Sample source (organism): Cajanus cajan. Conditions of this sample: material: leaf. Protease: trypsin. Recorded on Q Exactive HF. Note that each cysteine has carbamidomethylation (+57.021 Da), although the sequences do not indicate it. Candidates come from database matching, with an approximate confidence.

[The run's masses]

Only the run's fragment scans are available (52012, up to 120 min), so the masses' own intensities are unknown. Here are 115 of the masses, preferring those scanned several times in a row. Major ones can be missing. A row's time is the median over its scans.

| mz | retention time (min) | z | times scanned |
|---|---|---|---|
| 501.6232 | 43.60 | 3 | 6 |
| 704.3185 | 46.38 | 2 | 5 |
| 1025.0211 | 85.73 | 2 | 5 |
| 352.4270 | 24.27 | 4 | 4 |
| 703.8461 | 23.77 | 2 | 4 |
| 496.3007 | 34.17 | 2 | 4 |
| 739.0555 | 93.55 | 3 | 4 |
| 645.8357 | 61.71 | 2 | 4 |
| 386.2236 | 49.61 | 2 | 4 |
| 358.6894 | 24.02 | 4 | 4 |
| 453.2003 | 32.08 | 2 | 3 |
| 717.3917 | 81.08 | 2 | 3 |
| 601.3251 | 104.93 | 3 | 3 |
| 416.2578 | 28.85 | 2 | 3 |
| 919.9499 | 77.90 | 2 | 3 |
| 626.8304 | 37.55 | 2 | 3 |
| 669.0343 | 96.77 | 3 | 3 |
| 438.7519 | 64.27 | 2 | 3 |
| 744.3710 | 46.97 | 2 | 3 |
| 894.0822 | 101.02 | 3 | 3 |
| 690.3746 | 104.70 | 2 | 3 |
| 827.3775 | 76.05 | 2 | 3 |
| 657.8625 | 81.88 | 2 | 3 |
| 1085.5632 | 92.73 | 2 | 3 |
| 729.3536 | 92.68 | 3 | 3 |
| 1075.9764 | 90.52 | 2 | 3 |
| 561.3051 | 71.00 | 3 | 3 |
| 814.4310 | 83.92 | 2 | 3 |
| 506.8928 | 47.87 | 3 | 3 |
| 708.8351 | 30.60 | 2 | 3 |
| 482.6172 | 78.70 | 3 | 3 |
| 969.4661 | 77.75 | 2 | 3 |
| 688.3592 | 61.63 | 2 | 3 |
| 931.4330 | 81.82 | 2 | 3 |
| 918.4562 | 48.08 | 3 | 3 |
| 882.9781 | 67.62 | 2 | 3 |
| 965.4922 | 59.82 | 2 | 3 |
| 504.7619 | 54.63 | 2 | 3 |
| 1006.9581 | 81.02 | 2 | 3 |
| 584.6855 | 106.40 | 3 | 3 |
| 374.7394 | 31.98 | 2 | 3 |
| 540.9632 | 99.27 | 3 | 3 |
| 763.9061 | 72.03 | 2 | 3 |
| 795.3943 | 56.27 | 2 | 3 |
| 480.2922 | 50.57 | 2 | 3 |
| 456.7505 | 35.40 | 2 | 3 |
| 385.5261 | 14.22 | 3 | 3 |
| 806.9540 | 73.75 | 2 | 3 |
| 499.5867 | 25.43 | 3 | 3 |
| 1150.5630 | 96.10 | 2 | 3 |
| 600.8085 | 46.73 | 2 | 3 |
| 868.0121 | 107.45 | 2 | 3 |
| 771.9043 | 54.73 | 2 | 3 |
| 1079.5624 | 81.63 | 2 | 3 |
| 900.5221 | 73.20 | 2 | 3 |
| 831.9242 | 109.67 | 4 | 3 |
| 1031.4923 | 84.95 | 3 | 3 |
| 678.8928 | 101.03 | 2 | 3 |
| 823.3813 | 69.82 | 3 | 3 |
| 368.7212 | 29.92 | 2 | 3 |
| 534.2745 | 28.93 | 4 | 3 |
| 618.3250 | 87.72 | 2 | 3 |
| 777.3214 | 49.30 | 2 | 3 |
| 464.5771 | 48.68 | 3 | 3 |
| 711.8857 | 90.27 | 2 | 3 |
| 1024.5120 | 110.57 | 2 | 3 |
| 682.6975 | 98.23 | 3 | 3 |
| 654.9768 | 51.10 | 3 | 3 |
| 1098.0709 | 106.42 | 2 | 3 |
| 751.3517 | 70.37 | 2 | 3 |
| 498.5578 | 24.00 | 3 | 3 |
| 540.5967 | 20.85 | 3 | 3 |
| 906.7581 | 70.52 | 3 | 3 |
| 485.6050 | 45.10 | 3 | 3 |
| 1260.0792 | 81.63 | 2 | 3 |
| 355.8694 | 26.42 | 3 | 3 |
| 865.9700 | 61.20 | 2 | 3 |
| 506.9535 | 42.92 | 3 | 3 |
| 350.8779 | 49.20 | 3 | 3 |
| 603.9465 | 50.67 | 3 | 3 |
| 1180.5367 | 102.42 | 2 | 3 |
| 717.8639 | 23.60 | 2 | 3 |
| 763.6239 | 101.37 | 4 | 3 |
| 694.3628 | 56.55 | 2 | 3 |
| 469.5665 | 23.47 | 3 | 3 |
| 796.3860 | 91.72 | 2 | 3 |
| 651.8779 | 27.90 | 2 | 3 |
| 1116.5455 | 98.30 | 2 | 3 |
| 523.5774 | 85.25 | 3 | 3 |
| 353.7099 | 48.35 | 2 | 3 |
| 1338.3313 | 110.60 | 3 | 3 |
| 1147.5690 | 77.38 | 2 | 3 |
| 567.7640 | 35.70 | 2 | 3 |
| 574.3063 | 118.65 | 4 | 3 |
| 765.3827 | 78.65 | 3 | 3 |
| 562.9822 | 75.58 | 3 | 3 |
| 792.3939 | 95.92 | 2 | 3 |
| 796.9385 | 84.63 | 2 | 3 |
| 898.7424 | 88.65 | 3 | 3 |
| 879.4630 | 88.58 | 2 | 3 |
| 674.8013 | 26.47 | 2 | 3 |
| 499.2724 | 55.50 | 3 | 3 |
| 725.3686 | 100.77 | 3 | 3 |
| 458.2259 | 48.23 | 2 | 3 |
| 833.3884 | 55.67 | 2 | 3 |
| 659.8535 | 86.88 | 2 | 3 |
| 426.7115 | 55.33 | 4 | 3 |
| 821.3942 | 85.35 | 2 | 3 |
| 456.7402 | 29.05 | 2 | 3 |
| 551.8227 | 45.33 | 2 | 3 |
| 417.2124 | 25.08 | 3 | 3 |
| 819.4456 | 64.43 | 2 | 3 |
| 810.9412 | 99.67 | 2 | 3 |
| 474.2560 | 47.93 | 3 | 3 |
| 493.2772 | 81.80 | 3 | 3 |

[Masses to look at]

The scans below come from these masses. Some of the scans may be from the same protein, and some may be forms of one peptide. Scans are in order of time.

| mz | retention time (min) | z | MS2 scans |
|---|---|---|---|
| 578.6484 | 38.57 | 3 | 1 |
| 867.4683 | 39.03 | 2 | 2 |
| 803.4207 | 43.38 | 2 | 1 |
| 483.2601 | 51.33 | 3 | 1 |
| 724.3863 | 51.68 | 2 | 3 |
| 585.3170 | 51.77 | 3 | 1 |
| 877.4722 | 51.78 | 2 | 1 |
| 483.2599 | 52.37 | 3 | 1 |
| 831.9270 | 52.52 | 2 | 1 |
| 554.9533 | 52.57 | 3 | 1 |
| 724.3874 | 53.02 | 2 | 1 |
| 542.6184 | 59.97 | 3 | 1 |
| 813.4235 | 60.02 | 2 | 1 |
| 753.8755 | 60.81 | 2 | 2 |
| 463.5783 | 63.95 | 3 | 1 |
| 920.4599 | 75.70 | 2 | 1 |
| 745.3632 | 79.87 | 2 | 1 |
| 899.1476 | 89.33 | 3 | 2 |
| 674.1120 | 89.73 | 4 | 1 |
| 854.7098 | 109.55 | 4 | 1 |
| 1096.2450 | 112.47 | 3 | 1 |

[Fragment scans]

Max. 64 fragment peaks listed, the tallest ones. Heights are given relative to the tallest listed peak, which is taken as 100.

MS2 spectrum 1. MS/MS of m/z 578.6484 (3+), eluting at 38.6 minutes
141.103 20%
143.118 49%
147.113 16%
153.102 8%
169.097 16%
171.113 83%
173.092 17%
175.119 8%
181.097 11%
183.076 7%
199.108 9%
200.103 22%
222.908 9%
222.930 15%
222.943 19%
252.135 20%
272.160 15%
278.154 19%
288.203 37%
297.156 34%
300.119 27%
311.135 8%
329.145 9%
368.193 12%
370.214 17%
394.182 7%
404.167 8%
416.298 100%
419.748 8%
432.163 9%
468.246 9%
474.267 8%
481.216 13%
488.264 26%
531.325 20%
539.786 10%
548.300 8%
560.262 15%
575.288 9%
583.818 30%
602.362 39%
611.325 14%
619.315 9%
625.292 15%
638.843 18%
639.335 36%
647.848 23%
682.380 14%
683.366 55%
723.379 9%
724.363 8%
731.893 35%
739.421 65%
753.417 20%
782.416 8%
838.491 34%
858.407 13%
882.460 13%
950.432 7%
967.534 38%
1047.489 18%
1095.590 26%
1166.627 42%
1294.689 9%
Call: VATPAQAQEVHADLRK
Assignment confidence: very high
Other candidates: none in contention
What each peak is: y1 147.113; y3 416.298; y4 531.325; y5 602.362; y6 739.421; y6++ 370.214; y7 838.491; y7++ 419.748; y8 967.534; y9 1095.590; y9++ 548.300; y10 1166.627; y10++ 583.818; y11 1294.689; y11++ 647.848; y12++ 683.366; y13++ 731.893; y13+++ 488.264; y14++ 782.416; b2 171.113; b3 272.160; y9-NH3++ 539.786; y11-H2O++ 638.843; y13-NH3++ 723.379; b2-H2O 153.102; a2 143.118; internal-PA-CO 141.103; internal-PA 169.097; internal-AT 173.092; internal-TP-H2O 181.097; internal-TP 199.108; internal-AQ 200.103; internal-PAQ 297.156; internal-AQE-H2O 311.135; internal-AQE 329.145; internal-PAQA 368.193; internal-PAQAQE 625.292

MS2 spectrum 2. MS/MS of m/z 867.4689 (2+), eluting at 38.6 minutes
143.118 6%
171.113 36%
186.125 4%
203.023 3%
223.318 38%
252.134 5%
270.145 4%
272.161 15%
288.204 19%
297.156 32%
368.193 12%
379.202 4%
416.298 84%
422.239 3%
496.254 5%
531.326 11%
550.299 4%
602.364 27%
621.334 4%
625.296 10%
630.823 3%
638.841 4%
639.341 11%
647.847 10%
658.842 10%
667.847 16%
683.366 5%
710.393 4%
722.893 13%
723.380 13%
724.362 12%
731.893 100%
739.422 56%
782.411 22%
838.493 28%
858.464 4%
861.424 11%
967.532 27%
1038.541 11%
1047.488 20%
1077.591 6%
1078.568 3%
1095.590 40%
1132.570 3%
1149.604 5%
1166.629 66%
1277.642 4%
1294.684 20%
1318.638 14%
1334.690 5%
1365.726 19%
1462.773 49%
The same neutral mass as scan 1, in a different charge state and at about the same time. Shared peaks include scan 1's y8, y9, y10, y11, y11++, y12++, y13++ and y14++.
Call: VATPAQAQEVHADLRK
Assignment confidence: very high
Other candidates: none in contention
What each peak is: y3 416.298; y4 531.326; y5 602.364; y6 739.422; y7 838.493; y8 967.532; y9 1095.590; y10 1166.629; y11 1294.684; y11++ 647.847; y12 1365.726; y12++ 683.366; y13 1462.773; y13++ 731.893; y14++ 782.411; b2 171.113; b3 272.161; b7 639.341; b11 1132.570; b13 1318.638; y9-NH3 1078.568; y10-NH3 1149.604; y11-H2O++ 638.841; y13-H2O++ 722.893; y13-NH3++ 723.380; b5-H2O 422.239; b6-H2O 550.299; b7-H2O 621.334; a2 143.118; precursor-H2O++ 858.464; internal-ATP-H2O 252.134; internal-ATP 270.145; internal-PAQ 297.156; internal-PAQA 368.193; internal-PAQAQ 496.254; internal-PAQAQE 625.296

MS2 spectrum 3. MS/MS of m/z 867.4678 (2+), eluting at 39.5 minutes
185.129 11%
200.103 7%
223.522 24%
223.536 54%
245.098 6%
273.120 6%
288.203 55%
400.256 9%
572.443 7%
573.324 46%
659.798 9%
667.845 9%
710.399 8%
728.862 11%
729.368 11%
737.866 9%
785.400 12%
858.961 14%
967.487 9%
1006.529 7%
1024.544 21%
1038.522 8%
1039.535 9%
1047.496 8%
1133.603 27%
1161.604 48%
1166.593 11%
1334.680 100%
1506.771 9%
Call: KVATPAQAQEVHADLR
Assignment confidence: high
Other candidates: none in contention
What each peak is: y2 288.203; y6 710.399; y8 967.487; y9 1038.522; y10 1166.593; y12 1334.680; y12++ 667.845; y14 1506.771; b4 400.256; b10 1024.544; b10-H2O 1006.529; precursor-NH3++ 858.961; internal-AQ 200.103; y9 isotope 1039.535

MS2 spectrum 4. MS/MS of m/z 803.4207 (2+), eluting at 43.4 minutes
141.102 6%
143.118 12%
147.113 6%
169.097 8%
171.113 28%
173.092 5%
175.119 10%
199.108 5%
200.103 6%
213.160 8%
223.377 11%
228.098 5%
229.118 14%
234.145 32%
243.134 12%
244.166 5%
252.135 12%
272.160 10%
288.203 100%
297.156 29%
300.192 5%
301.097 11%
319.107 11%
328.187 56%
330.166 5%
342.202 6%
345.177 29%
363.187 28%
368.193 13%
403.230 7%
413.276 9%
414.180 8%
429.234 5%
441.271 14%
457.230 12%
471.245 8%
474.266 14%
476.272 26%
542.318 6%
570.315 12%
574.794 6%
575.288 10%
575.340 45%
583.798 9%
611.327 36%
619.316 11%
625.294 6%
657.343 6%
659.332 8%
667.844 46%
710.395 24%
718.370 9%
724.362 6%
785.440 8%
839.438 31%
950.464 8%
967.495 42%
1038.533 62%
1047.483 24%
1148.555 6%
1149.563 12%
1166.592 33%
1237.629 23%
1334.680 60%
Against scan 3, this peptide measures about 128.09 Da lighter. The peaks in common include scan 3's y2, y6, y8, y9, y10, y12 and y12++. Shifted by that mass: scan 3's b4 to 272.160 (b3 here).
Call: VATPAQAQEVHADLR
Assignment confidence: very high
Other candidates: none in contention
What each peak is: y1 175.119; y2 288.203; y3 403.230; y4 474.266; y5 611.327; y6 710.395; y7 839.438; y8 967.495; y9 1038.533; y10 1166.592; y10++ 583.798; y11 1237.629; y11++ 619.316; y12 1334.680; y12++ 667.844; y13++ 718.370; b2 171.113; b3 272.160; y8-NH3 950.464; y10-NH3 1149.563; y10-H2O++ 574.794; y10-NH3++ 575.288; y12-NH3++ 659.332; a2 143.118; a3 244.166; internal-PA-CO 141.102; internal-PA 169.097; internal-AT 173.092; internal-TP 199.108; internal-AQ 200.103; internal-EV 229.118; internal-PAQ 297.156; internal-PAQA 368.193; internal-PAQAQE 625.294

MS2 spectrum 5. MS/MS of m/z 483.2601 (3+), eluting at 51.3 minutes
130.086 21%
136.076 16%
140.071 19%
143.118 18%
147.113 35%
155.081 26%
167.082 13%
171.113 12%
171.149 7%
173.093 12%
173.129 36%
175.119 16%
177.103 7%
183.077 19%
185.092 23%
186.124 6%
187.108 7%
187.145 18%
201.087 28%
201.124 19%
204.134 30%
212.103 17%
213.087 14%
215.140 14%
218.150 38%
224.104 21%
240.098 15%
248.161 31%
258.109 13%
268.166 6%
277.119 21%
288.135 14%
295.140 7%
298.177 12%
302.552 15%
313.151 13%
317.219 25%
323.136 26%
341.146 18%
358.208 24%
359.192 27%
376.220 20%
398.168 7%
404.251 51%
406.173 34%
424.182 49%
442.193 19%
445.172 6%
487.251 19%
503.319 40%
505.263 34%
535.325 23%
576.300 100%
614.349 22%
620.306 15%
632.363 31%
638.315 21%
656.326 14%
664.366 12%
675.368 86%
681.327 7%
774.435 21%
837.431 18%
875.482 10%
Call: EAGTTITVVAEQTK
Assignment confidence: very high
Other candidates: none in contention
What each peak is: y1 147.113; y2 248.161; y3 376.220; y4 505.263; y5 576.300; y6 675.368; y7 774.435; y8 875.482; b2 201.087; b3 258.109; y1-NH3 130.086; y3-H2O 358.208; y3-NH3 359.192; y4-H2O 487.251; b2-H2O 183.077; b3-H2O 240.098; b4-H2O 341.146; b5-H2O 442.193; b7-H2O 656.326; a2 173.093

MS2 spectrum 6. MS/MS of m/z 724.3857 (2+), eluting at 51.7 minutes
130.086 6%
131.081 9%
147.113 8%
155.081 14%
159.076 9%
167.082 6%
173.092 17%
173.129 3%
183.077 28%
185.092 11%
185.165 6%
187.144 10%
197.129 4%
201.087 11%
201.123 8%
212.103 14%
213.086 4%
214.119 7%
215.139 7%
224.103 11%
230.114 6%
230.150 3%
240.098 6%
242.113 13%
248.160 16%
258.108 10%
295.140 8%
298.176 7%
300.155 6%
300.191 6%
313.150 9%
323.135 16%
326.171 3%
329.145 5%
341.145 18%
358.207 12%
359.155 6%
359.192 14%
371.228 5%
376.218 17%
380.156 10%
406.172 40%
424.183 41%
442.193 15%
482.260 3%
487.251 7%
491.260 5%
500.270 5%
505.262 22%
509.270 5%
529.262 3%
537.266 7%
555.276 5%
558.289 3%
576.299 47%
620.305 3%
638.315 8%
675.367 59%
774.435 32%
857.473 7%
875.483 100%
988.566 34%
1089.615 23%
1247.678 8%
The same neutral mass as scan 5, in a different charge state and at about the same time. Recurring here: that scan's y1, y2, y3, y4, y5, y6, y7 and y8.
Call: EAGTTITVVAEQTK
Assignment confidence: very high
Other candidates: none in contention
What each peak is: y1 147.113; y2 248.160; y3 376.218; y4 505.262; y5 576.299; y6 675.367; y7 774.435; y8 875.483; y9 988.566; y10 1089.615; y12 1247.678; b2 201.087; b3 258.108; b4 359.155; y1-NH3 130.086; y2-H2O 230.150; y3-H2O 358.207; y3-NH3 359.192; y4-H2O 487.251; y5-H2O 558.289; y8-H2O 857.473; b2-H2O 183.077; b3-H2O 240.098; b4-H2O 341.145; b5-H2O 442.193; b6-H2O 555.276; a2 173.092; a3 230.114; internal-GT-CO 131.081; internal-GT 159.076; internal-TV-CO 173.129; internal-TI-CO 187.144; internal-TI-H2O 197.129; internal-TV 201.123; internal-TI 215.139; internal-VAE 300.155; internal-TVV 300.191; internal-AEQ 329.145; internal-TVVA 371.228

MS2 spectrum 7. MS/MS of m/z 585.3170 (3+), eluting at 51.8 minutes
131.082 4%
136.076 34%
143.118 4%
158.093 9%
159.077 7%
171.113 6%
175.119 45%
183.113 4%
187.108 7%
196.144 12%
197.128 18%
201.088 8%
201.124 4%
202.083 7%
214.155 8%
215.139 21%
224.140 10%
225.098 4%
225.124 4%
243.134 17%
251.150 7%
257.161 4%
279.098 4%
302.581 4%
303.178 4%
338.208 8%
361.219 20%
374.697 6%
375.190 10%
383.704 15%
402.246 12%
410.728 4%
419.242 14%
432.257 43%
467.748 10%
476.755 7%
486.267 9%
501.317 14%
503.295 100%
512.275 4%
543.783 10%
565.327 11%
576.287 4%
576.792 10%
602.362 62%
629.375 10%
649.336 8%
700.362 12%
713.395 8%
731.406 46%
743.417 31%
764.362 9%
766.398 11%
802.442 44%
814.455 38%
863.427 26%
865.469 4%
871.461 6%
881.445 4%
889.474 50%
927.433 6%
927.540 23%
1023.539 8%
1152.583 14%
Call: KWIHSNVSAEVAASVR
Assignment confidence: very high
Other candidates: none in contention
What each peak is: y1 175.119; y3 361.219; y4 432.257; y5 503.295; y6 602.362; y7 731.406; y8 802.442; y9 889.474; b2++ 158.093; b4 565.327; b6 766.398; b6++ 383.704; b7 865.469; b8++ 476.755; b9 1023.539; b9++ 512.275; b10 1152.583; b10++ 576.792; y2-NH3 257.161; y5-NH3 486.267; y7-H2O 713.395; y9-H2O 871.461; b6-H2O++ 374.697; b6-NH3++ 375.190; b8-H2O++ 467.748; internal-SA-CO 131.082; internal-VA-CO 143.118; internal-SA 159.077; internal-VA 171.113; internal-VS 187.108; internal-AE 201.088; internal-SN 202.083; internal-HS 225.098; internal-IH 251.150

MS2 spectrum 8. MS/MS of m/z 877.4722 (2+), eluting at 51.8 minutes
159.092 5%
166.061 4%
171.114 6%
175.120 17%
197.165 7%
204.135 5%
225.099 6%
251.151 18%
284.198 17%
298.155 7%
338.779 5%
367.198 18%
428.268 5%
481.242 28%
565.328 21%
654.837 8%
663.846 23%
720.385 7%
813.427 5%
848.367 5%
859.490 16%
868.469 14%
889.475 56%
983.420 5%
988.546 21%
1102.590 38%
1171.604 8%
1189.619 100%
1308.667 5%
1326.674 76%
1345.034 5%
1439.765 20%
Same neutral mass as scan 7, in a different charge state and at about the same time. Recurring here: that scan's b4, y1 and y9.
Call: KWIHSNVSAEVAASVR
Assignment confidence: very high
Other candidates: none in contention
What each peak is: y1 175.120; y9 889.475; y10 988.546; y11 1102.590; y12 1189.619; y13 1326.674; y13++ 663.846; y14 1439.765; y14++ 720.385; y15++ 813.427; b3 428.268; b4 565.328; y12-H2O 1171.604; y13-H2O 1308.667; y13-H2O++ 654.837; b2-NH3 298.155; precursor-H2O++ 868.469; internal-VA 171.114; internal-HS 225.099; internal-IH 251.151; imm(W) 159.092

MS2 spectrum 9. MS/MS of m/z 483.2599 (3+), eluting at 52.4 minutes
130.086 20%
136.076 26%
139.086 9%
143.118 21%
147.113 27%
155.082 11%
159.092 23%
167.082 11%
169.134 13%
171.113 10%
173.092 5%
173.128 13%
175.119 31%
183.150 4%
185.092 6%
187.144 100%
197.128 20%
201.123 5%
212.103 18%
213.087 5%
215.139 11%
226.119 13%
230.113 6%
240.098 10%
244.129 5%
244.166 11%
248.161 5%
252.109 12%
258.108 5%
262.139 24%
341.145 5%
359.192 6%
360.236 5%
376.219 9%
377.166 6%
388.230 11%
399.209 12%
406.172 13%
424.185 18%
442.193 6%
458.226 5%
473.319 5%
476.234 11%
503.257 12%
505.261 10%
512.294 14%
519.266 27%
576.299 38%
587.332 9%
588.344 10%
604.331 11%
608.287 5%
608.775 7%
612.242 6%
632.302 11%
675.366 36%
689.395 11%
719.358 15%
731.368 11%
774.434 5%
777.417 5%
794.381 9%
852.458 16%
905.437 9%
Same precursor as scan 5. Shared peaks include that scan's b3, y1, y2, y3, y4, y5, y6 and y7.
Call: EAGTTITVVAEQTK
Assignment confidence: very high
Other candidates: none in contention
What each peak is: y1 147.113; y2 248.161; y3 376.219; y4 505.261; y5 576.299; y6 675.366; y7 774.434; b3 258.108; y1-NH3 130.086; y3-NH3 359.192; y4-H2O++ 244.129; b3-H2O 240.098; b4-H2O 341.145; b5-H2O 442.193; a2 173.092; a3 230.113
Likely interfering peptide: TLQEAWDKVDDK (3+), giving b2 215.139; y2 262.139; y3 377.166; y4 476.234; y5 604.331; y6 719.358; y7 905.437

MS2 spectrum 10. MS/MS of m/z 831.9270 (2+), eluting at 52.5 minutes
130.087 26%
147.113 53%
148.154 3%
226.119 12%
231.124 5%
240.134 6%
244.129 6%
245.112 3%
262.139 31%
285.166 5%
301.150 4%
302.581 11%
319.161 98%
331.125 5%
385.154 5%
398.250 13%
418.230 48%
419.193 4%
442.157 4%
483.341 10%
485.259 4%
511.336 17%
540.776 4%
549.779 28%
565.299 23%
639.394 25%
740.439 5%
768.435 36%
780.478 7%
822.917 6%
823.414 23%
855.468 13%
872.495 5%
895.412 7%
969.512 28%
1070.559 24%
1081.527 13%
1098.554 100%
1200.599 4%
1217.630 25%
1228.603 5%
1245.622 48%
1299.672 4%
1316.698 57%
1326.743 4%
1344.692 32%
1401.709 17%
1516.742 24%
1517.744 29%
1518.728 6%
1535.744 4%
Call: RQLLQESNEFVGDK
Assignment confidence: very high
Other candidates: none in contention
What each peak is: y1 147.113; y2 262.139; y3 319.161; y4 418.230; y5 565.299; y8 895.412; b2 285.166; b3 398.250; b4 511.336; b5 639.394; b6 768.435; b7 855.468; b8 969.512; b8++ 485.259; b9 1098.554; b9++ 549.779; b10 1245.622; b11 1344.692; b12 1401.709; b13 1516.742; y1-NH3 130.087; y2-H2O 244.129; y2-NH3 245.112; y3-H2O 301.150; b9-NH3 1081.527; b9-H2O++ 540.776; b10-NH3 1228.603; a4 483.341; a6 740.439; a9 1070.559; a10 1217.630; a11 1316.698; precursor-H2O++ 822.917; precursor-NH3++ 823.414; internal-ESN 331.125; internal-FVGD 419.193; b13 isotope 1517.744

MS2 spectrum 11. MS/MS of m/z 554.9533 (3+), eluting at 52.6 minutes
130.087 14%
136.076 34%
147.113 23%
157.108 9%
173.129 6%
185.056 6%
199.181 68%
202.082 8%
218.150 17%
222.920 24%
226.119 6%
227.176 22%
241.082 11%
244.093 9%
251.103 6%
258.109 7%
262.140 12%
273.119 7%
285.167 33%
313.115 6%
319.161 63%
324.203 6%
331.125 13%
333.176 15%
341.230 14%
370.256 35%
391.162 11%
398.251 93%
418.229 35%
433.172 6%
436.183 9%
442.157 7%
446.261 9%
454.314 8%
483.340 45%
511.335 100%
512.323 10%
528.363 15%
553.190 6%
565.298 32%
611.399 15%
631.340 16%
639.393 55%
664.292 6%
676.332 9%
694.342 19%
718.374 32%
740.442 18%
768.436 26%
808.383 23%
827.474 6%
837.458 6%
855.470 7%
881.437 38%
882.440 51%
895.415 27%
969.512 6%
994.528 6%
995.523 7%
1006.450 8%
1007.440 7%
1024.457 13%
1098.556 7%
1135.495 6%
The same neutral mass as scan 10, in a different charge state and at about the same time. The peaks in common include that scan's b8, b9, y1, y2, y3, y4, y5 and y8.
Call: RQLLQESNEFVGDK
Assignment confidence: very high
Other candidates: none in contention
What each peak is: y1 147.113; y2 262.140; y3 319.161; y4 418.229; y5 565.298; y6 694.342; y7 808.383; y8 895.415; y9 1024.457; b2 285.167; b3 398.251; b4 511.335; b5 639.393; b6 768.436; b7 855.470; b8 969.512; b9 1098.556; y1-NH3 130.087; y6-H2O 676.332; y9-H2O 1006.450; y9-NH3 1007.440; y10-NH3 1135.495; b7-H2O 837.458; a3 370.256; a4 483.340; a5 611.399; a6 740.442; a7 827.474; internal-LL-CO 199.181; internal-SN 202.082; internal-LL 227.176; internal-NE 244.093; internal-QE 258.109; internal-ESN-H2O 313.115; internal-ESN 331.125; internal-NEF 391.162

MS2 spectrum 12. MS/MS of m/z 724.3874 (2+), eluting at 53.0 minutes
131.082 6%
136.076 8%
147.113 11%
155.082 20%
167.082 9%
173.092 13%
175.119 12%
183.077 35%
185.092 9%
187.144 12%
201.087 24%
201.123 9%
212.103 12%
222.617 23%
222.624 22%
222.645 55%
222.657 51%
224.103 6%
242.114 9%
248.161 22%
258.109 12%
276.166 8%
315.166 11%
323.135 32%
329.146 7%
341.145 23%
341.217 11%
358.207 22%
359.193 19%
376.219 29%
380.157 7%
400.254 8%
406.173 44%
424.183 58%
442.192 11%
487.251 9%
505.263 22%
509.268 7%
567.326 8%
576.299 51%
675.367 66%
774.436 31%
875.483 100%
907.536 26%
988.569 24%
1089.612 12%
The same neutral mass as scan 5, at another charge, but 2 min later. Shared peaks include that scan's y1, y2, y3, y4, y5, y6, y7 and y8.
Call: EAGTTITVVAEQTK
Assignment confidence: very high
Other candidates: none in contention
What each peak is: y1 147.113; y2 248.161; y3 376.219; y4 505.263; y5 576.299; y6 675.367; y7 774.436; y8 875.483; y9 988.569; y10 1089.612; b2 201.087; b3 258.109; y3-H2O 358.207; y3-NH3 359.193; y4-H2O 487.251; b2-H2O 183.077; b4-H2O 341.145; b5-H2O 442.192; a2 173.092; internal-TV 201.123; internal-AEQ 329.146

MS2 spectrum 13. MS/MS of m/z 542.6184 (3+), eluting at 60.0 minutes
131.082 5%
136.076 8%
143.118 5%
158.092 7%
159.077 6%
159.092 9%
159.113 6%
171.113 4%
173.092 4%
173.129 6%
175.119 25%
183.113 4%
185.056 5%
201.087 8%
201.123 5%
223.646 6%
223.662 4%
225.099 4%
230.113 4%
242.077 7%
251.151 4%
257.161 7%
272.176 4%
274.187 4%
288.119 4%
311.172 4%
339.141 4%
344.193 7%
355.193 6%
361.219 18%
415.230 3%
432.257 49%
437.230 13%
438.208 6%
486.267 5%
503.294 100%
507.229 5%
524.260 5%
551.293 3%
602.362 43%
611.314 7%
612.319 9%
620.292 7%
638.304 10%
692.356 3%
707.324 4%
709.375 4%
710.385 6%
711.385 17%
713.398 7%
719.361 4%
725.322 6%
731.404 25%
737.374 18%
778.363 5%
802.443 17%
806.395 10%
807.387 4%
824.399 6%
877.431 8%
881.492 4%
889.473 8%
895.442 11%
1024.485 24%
Compared with scan 7, this peptide measures about 128.10 Da lighter. The peaks in common include that scan's y1, y3, y4, y5, y6, y7, y8 and y9. Moved by the same mass: that scan's b4 to 437.230 (b3 here), b6 to 638.304 (b5 here), b7 to 737.374 (b6 here), b9 to 895.442 (b8 here), b10 to 1024.485 (b9 here).
Call: WIHSNVSAEVAASVR
Assignment confidence: very high
Other candidates: none in contention
What each peak is: y1 175.119; y2 274.187; y3 361.219; y4 432.257; y5 503.294; y6 602.362; y7 731.404; y8 802.443; y9 889.473; b3 437.230; b4 524.260; b5 638.304; b6 737.374; b7 824.399; b8 895.442; b9 1024.485; y1-NH3 158.092; y2-NH3 257.161; y3-NH3 344.193; y4-NH3 415.230; y5-NH3 486.267; y7-H2O 713.398; y14-H2O++ 711.385; b5-H2O 620.292; b6-H2O 719.361; b7-H2O 806.395; b8-H2O 877.431; a2 272.176; a6 709.375; internal-SA-CO 131.082; internal-VA-CO 143.118; internal-SA 159.077; internal-VA 171.113; internal-AE-CO 173.092; internal-AE 201.087; internal-HS 225.099; internal-AAS 230.113; internal-IH 251.151; internal-SAE 288.119; internal-HSN 339.141; internal-HSNV 438.208; imm(W) 159.092

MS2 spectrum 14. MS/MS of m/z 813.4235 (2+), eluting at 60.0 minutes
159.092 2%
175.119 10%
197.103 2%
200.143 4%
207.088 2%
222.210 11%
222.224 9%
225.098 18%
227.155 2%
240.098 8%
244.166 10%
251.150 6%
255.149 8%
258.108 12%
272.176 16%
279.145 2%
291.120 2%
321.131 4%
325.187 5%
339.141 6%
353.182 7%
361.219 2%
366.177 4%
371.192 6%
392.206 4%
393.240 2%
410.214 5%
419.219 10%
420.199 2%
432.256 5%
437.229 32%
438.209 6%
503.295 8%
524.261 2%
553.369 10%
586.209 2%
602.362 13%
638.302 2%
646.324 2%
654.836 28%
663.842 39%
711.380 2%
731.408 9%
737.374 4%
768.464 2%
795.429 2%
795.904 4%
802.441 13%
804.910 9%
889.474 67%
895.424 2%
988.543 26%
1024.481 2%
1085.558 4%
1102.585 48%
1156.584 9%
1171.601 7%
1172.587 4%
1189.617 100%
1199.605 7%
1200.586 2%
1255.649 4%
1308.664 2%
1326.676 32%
Same neutral mass as scan 13, at another charge and at about the same time. Recurring here: that scan's y1, y3, y4, y5, y6, y7, y8 and y9.
Call: WIHSNVSAEVAASVR
Assignment confidence: very high
Other candidates: none in contention
What each peak is: y1 175.119; y3 361.219; y4 432.256; y5 503.295; y6 602.362; y7 731.408; y8 802.441; y9 889.474; y10 988.543; y11 1102.585; y12 1189.617; y13 1326.676; y13++ 663.842; b3 437.229; b4 524.261; b5 638.302; b6 737.374; b9 1024.481; y11-NH3 1085.558; y12-H2O 1171.601; y12-NH3 1172.587; y13-H2O 1308.664; y13-H2O++ 654.836; y14-H2O++ 711.380; b3-H2O 419.219; a2 272.176; precursor-NH3++ 804.910; internal-HS-CO 197.103; internal-HS-H2O 207.088; internal-HS 225.098; internal-IH 251.150; internal-HSN-H2O 321.131; internal-HSN 339.141; internal-AEVA 371.192; internal-HSNV 438.209; imm(W) 159.092

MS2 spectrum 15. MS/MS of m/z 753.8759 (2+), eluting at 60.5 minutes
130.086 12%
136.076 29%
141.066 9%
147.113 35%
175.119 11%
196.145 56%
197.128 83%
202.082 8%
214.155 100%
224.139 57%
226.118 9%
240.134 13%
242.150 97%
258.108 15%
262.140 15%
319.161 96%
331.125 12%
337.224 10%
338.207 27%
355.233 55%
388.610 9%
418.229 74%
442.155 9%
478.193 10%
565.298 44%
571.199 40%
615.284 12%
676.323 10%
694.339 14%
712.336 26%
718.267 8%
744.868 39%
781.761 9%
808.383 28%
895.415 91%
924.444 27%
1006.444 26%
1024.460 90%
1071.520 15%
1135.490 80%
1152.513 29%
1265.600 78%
Compared with scan 11, this peptide measures about 156.10 Da lighter. The peaks in common include scan 11's y2, y3, y4, y5, y6, y7, y8 and y9. Moved by the same mass: that scan's b3 to 242.150 (b2 here), b4 to 355.233 (b3 here).
Call: QLLQESNEFVGDK
Assignment confidence: very high
Other candidates: none in contention
What each peak is: y1 147.113; y2 262.140; y3 319.161; y4 418.229; y5 565.298; y6 694.339; y7 808.383; y8 895.415; y9 1024.460; y10 1152.513; y11 1265.600; b2 242.150; b3 355.233; y1-NH3 130.086; y6-H2O 676.323; y9-H2O 1006.444; y10-NH3 1135.490; b2-H2O 224.139; b3-H2O 337.224; b3-NH3 338.207; b8-H2O 924.444; a2 214.155; precursor-H2O++ 744.868; internal-SN 202.082; internal-QE 258.108; internal-ESN 331.125; internal-SNEF 478.193

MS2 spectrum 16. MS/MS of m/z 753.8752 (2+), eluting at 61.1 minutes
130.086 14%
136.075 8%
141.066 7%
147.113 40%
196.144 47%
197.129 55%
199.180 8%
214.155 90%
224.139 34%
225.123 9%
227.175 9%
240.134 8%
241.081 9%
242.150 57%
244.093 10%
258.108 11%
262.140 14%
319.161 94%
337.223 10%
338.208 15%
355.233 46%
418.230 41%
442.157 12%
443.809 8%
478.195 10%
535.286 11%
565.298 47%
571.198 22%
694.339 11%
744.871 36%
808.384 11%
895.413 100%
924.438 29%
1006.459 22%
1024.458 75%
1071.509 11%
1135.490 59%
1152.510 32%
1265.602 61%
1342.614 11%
Same precursor as scan 15. Shared peaks include that scan's y4, y5, y6, y7, y8, y9, y10 and y11.
Call: QLLQESNEFVGDK
Assignment confidence: very high
Other candidates: none in contention
What each peak is: y1 147.113; y2 262.140; y3 319.161; y4 418.230; y5 565.298; y6 694.339; y7 808.384; y8 895.413; y9 1024.458; y10 1152.510; y11 1265.602; b2 242.150; b3 355.233; y1-NH3 130.086; y10-NH3 1135.490; b2-H2O 224.139; b2-NH3 225.123; b3-H2O 337.223; b3-NH3 338.208; b8-H2O 924.438; b9-H2O 1071.509; a2 214.155; precursor-H2O++ 744.871; internal-LL-CO 199.180; internal-LL 227.175; internal-NE 244.093; internal-QE 258.108; internal-SNEF 478.195

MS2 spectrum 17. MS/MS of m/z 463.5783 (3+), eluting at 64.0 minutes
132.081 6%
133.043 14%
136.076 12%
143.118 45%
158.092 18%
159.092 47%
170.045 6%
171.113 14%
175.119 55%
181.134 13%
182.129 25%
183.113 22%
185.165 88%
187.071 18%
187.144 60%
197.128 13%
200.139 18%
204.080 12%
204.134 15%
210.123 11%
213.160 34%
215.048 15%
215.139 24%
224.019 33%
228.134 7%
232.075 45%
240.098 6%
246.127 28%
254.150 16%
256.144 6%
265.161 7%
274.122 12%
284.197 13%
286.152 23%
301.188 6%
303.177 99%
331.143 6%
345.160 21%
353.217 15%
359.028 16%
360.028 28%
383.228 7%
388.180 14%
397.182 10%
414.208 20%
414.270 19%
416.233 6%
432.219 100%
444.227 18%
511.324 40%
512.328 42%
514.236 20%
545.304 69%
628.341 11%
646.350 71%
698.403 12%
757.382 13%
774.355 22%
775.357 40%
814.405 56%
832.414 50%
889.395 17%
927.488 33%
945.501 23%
Call: VIACIGETLEQR
Assignment confidence: very high
Other candidates: none in contention
What each peak is: y1 175.119; y2 303.177; y3 432.219; y4 545.304; y5 646.350; y7 832.414; y8 945.501; b2 213.160; b3 284.197; b4 444.227; y1-NH3 158.092; y2-NH3 286.152; y3-H2O 414.208; y5-H2O 628.341; y6-H2O 757.382; y7-H2O 814.405; y8-H2O 927.488; a2 185.165; a4 416.233; internal-IG-CO 143.118; internal-IG 171.113; internal-GE 187.071; internal-TL-CO 187.144; internal-TL-H2O 197.128; internal-AC-CO 204.080; internal-TL 215.139; internal-AC 232.075; internal-CI-CO 246.127; internal-CI 274.122; internal-CIG 331.143; internal-IAC 345.160; imm(C(cam)) 133.043

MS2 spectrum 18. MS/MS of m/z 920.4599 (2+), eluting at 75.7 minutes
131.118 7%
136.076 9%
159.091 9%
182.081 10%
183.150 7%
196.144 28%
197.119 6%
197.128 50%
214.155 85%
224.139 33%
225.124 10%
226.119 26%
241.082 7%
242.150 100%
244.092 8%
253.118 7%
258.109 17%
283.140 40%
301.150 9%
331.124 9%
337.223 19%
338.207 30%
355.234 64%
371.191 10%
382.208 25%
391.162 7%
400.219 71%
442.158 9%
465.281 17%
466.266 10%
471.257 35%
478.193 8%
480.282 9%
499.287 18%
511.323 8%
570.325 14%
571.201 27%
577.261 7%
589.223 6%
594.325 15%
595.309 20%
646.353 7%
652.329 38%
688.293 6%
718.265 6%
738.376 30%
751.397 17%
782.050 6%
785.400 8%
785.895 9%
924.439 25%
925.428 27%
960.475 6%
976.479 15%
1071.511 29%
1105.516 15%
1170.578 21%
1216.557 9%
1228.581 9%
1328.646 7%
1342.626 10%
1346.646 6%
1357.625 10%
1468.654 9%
Compared with scan 15, the neutral mass is about 333.17 Da heavier. Shared peaks include scan 15's b2 and b3. Moved by the same mass: scan 15's y1 to 480.282 (y4 here), y2 to 595.309 (y5 here), y3 to 652.329 (y6 here), y4 to 751.397 (y7 here), y8 to 1228.581 (y11 here).
Call: QLLQESNEFVGDKVAY
Assignment confidence: very high
Other candidates: none in contention
What each peak is: y1 182.081; y2 253.118; y4 480.282; y5 595.309; y6 652.329; y7 751.397; y11 1228.581; y12 1357.625; b2 242.150; b3 355.234; y13-NH3 1468.654; b2-H2O 224.139; b2-NH3 225.124; b3-H2O 337.223; b3-NH3 338.207; b4-H2O 465.281; b4-NH3 466.266; b5-H2O 594.325; b8-H2O 924.439; b8-NH3 925.428; b9-H2O 1071.511; b10-H2O 1170.578; b12-H2O 1342.626; b14-H2O++ 785.400; b14-NH3++ 785.895; a2 214.155; internal-NE 244.092; internal-QE 258.109; internal-GDK 301.150; internal-ESN 331.124; internal-LQE 371.191; internal-NEF 391.162; internal-VGDK 400.219; internal-SNEF 478.193; imm(Y) 136.076

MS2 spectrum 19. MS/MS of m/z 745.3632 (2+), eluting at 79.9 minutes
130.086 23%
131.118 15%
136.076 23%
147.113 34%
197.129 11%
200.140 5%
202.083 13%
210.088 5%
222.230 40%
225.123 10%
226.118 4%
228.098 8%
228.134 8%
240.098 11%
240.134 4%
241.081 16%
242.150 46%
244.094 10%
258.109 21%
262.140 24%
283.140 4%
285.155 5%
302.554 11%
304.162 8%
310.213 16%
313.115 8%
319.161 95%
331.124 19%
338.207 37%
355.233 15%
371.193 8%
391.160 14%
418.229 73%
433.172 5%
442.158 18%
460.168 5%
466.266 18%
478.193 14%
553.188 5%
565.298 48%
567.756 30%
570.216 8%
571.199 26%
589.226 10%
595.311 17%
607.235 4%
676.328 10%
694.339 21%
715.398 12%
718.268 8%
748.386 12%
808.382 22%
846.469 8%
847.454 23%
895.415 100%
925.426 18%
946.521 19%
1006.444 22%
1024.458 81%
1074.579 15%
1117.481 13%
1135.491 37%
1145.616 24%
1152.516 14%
Against scan 16, the neutral mass is about 17.02 Da lighter. Recurring here: that scan's y3, y4, y5, y6, y7, y8, y9 and y10. Shifted by that mass: scan 16's b2 to 225.123, b3 to 338.207.
Call: [-17.0265]-QLLQESNEFVGDK
Assignment confidence: very high
Other candidates: none in contention
What each peak is: y1 147.113; y2 262.140; y3 319.161; y4 418.229; y5 565.298; y6 694.339; y7 808.382; y8 895.415; y9 1024.458; y10 1152.516; b2 225.123; b3 338.207; b4 466.266; b5 595.311; b8 925.426; y1-NH3 130.086; y6-H2O 676.328; y9-H2O 1006.444; y10-NH3 1135.491; y10-H2O++ 567.756; a2 197.129; a3 310.213; internal-SN 202.083; internal-QE-H2O 240.098; internal-LQ 242.150; internal-NE 244.094; internal-QE 258.109; internal-ESN-H2O 313.115; internal-ESN 331.124; internal-LLQ 355.233; internal-LQE 371.193; internal-NEF 391.160; internal-ESNE 460.168; internal-SNEF 478.193

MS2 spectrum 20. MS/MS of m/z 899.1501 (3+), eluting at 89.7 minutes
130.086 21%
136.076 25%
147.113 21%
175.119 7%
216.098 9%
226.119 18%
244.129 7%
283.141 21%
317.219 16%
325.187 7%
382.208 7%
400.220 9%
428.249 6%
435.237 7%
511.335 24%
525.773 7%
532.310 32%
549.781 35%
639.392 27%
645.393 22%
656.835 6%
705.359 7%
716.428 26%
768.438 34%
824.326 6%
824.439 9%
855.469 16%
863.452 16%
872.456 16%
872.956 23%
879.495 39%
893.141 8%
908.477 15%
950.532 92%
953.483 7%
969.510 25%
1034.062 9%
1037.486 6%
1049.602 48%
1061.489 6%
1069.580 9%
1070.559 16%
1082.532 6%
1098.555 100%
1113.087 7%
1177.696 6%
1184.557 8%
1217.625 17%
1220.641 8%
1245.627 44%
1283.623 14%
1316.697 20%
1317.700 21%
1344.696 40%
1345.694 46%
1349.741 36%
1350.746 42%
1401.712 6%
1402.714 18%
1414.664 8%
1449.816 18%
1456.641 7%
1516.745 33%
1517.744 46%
Call: RQLLQESNEFVGDKVAYALSQGLK isolated at M+2
Assignment confidence: very high
Other candidates: none in contention
What each peak is: y1 147.113; y3 317.219; y5 532.310; y6 645.393; y7 716.428; y8 879.495; y9 950.532; y10 1049.602; y11 1177.696; y13 1349.741; b4 511.335; b5 639.392; b6 768.438; b7 855.469; b8 969.510; b9 1098.555; b9++ 549.781; b10 1245.627; b11 1344.696; b12 1401.712; b13 1516.745; b15++ 872.456; b22++ 1217.625; y1-NH3 130.086; y4-NH3 428.249; b15-H2O++ 863.452; a9 1070.559; a11 1316.697; internal-SQ 216.098; internal-DK 244.129; internal-VGDK 400.220; imm(Y) 136.076; b15++ isotope 872.956; a11 isotope 1317.700; b11 isotope 1345.694; y13 isotope 1350.746; b12 isotope 1402.714; b13 isotope 1517.744

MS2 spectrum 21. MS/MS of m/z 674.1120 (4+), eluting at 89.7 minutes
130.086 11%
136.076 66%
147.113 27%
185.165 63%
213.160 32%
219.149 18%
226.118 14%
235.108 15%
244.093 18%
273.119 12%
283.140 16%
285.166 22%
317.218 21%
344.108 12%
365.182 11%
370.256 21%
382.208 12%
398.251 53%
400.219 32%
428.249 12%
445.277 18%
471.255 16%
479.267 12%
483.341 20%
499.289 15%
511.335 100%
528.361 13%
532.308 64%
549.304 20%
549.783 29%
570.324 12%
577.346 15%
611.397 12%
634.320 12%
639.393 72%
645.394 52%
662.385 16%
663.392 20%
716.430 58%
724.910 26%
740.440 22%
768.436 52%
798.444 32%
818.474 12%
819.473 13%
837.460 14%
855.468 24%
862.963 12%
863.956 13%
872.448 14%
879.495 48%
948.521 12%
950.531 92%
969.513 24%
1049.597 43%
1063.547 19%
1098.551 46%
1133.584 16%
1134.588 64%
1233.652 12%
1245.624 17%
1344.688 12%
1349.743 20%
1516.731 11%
Against scan 10, this peptide measures about 1030.58 Da heavier. Shared peaks include scan 10's b7, b8, b9, b9++, b10, b11, b13 and y1. Shifted by that mass: scan 10's y3 to 1349.743 (y13 here).
Call: RQLLQESNEFVGDKVAYALSQGLK
Assignment confidence: very high
Other candidates: none in contention
What each peak is: y1 147.113; y3 317.218; y4 445.277; y5 532.308; y6 645.394; y7 716.430; y8 879.495; y9 950.531; y10 1049.597; y13 1349.743; y14++ 724.910; y15++ 798.444; y16++ 862.963; b2 285.166; b3 398.251; b4 511.335; b5 639.393; b6 768.436; b7 855.468; b8 969.513; b9 1098.551; b9++ 549.783; b10 1245.624; b11 1344.688; b13 1516.731; b15++ 872.448; y1-NH3 130.086; y4-NH3 428.249; b7-H2O 837.460; a3 370.256; a4 483.341; a5 611.397; a6 740.440; internal-AY 235.108; internal-NE 244.093; internal-SQG 273.119; internal-VGDK 400.219; imm(Y) 136.076

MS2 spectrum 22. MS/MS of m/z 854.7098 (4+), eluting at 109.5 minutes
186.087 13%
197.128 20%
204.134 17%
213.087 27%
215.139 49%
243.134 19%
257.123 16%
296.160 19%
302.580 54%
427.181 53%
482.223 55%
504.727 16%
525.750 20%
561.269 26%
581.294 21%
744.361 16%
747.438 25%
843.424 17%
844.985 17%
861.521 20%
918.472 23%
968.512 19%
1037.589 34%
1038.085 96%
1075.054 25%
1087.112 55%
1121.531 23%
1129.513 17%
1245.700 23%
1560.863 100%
Call: ELAGQPDVDGFLVGGASLKPEFVDIINSATVKK isolated at M+1
Assignment confidence: high
Other candidates: none in contention
What each peak is: y7 747.438; y14 1560.863; y15++ 844.985; y20++ 1037.589; y21++ 1087.112; y24++ 1245.700; b2 243.134; b11 1129.513; b3-H2O 296.160; b5-NH3 482.223; a2 215.139; internal-GQ 186.087; internal-PD 213.087; internal-AGQ 257.123; internal-PDVD 427.181; y20++ isotope 1038.085

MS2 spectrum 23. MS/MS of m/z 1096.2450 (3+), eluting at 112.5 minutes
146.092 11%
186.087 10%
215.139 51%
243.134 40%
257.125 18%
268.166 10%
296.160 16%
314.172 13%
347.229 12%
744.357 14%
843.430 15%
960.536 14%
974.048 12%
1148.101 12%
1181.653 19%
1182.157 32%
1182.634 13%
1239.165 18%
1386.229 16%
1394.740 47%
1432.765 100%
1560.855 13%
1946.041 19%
Call: ELAGQPDVDGFLVGGASLKPEFVDIINSATVK
Assignment confidence: high
Other candidates: none in contention
What each peak is: y3 347.229; y9 960.536; y13 1432.765; y14 1560.855; y19 1946.041; y23++ 1181.653; y24++ 1239.165; y27++ 1394.740; b2 243.134; b3 314.172; y27-NH3++ 1386.229; b3-H2O 296.160; a2 215.139; internal-GQ 186.087; internal-AGQ 257.125; y23++ isotope 1182.157

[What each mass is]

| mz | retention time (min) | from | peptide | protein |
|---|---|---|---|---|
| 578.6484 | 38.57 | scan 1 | VATPAQAQEVHADLRK | Triosephosphate isomerase, cytosolic (A0A151SUT3) |
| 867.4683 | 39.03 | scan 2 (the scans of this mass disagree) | VATPAQAQEVHADLRK | Triosephosphate isomerase, cytosolic (A0A151SUT3) |
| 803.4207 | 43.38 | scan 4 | VATPAQAQEVHADLR | Triosephosphate isomerase, cytosolic (A0A151SUT3) |
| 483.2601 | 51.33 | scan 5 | EAGTTITVVAEQTK | Triosephosphate isomerase, cytosolic (A0A151SUT3) |
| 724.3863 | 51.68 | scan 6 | EAGTTITVVAEQTK | Triosephosphate isomerase, cytosolic (A0A151SUT3) |
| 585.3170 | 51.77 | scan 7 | KWIHSNVSAEVAASVR | Triosephosphate isomerase, cytosolic (A0A151SUT3) |
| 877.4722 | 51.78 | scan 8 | KWIHSNVSAEVAASVR | Triosephosphate isomerase, cytosolic (A0A151SUT3) |
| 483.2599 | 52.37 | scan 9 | EAGTTITVVAEQTK | Triosephosphate isomerase, cytosolic (A0A151SUT3) |
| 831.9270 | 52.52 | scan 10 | RQLLQESNEFVGDK | Triosephosphate isomerase, cytosolic (A0A151SUT3) |
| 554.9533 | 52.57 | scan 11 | RQLLQESNEFVGDK | Triosephosphate isomerase, cytosolic (A0A151SUT3) |
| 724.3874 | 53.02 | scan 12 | EAGTTITVVAEQTK | Triosephosphate isomerase, cytosolic (A0A151SUT3) |
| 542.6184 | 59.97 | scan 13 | WIHSNVSAEVAASVR | Triosephosphate isomerase, cytosolic (A0A151SUT3) |
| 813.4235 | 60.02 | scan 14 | WIHSNVSAEVAASVR | Triosephosphate isomerase, cytosolic (A0A151SUT3) |
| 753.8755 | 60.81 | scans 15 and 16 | QLLQESNEFVGDK | Triosephosphate isomerase, cytosolic (A0A151SUT3) |
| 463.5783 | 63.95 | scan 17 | VIACIGETLEQR | Triosephosphate isomerase, cytosolic (A0A151SUT3) |
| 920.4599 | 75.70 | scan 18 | QLLQESNEFVGDKVAY | Triosephosphate isomerase, cytosolic (A0A151SUT3) |
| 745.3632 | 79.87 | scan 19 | [-17.0265]-QLLQESNEFVGDK | Triosephosphate isomerase, cytosolic (A0A151SUT3) |
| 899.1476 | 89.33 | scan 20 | RQLLQESNEFVGDKVAYALSQGLK isolated at M+2 | Triosephosphate isomerase, cytosolic (A0A151SUT3) |
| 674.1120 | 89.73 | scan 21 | RQLLQESNEFVGDKVAYALSQGLK | Triosephosphate isomerase, cytosolic (A0A151SUT3) |
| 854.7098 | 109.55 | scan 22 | ELAGQPDVDGFLVGGASLKPEFVDIINSATVKK isolated at M+1 | Triosephosphate isomerase, cytosolic (A0A151SUT3) |
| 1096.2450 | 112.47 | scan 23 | ELAGQPDVDGFLVGGASLKPEFVDIINSATVK | Triosephosphate isomerase, cytosolic (A0A151SUT3) |

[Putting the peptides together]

- Scans 1, 2, 3, 4, 5, 6, 7, 8, 9, 10, 11, 12, 13, 14, 15, 16, 17, 18, 19, 20, 21, 22 and 23: 13 peptides of Triosephosphate isomerase, cytosolic (KK1_013950, A0A151SUT3). These scans cover residues 100-149, 175-206 and 220-252 of its 253 residues.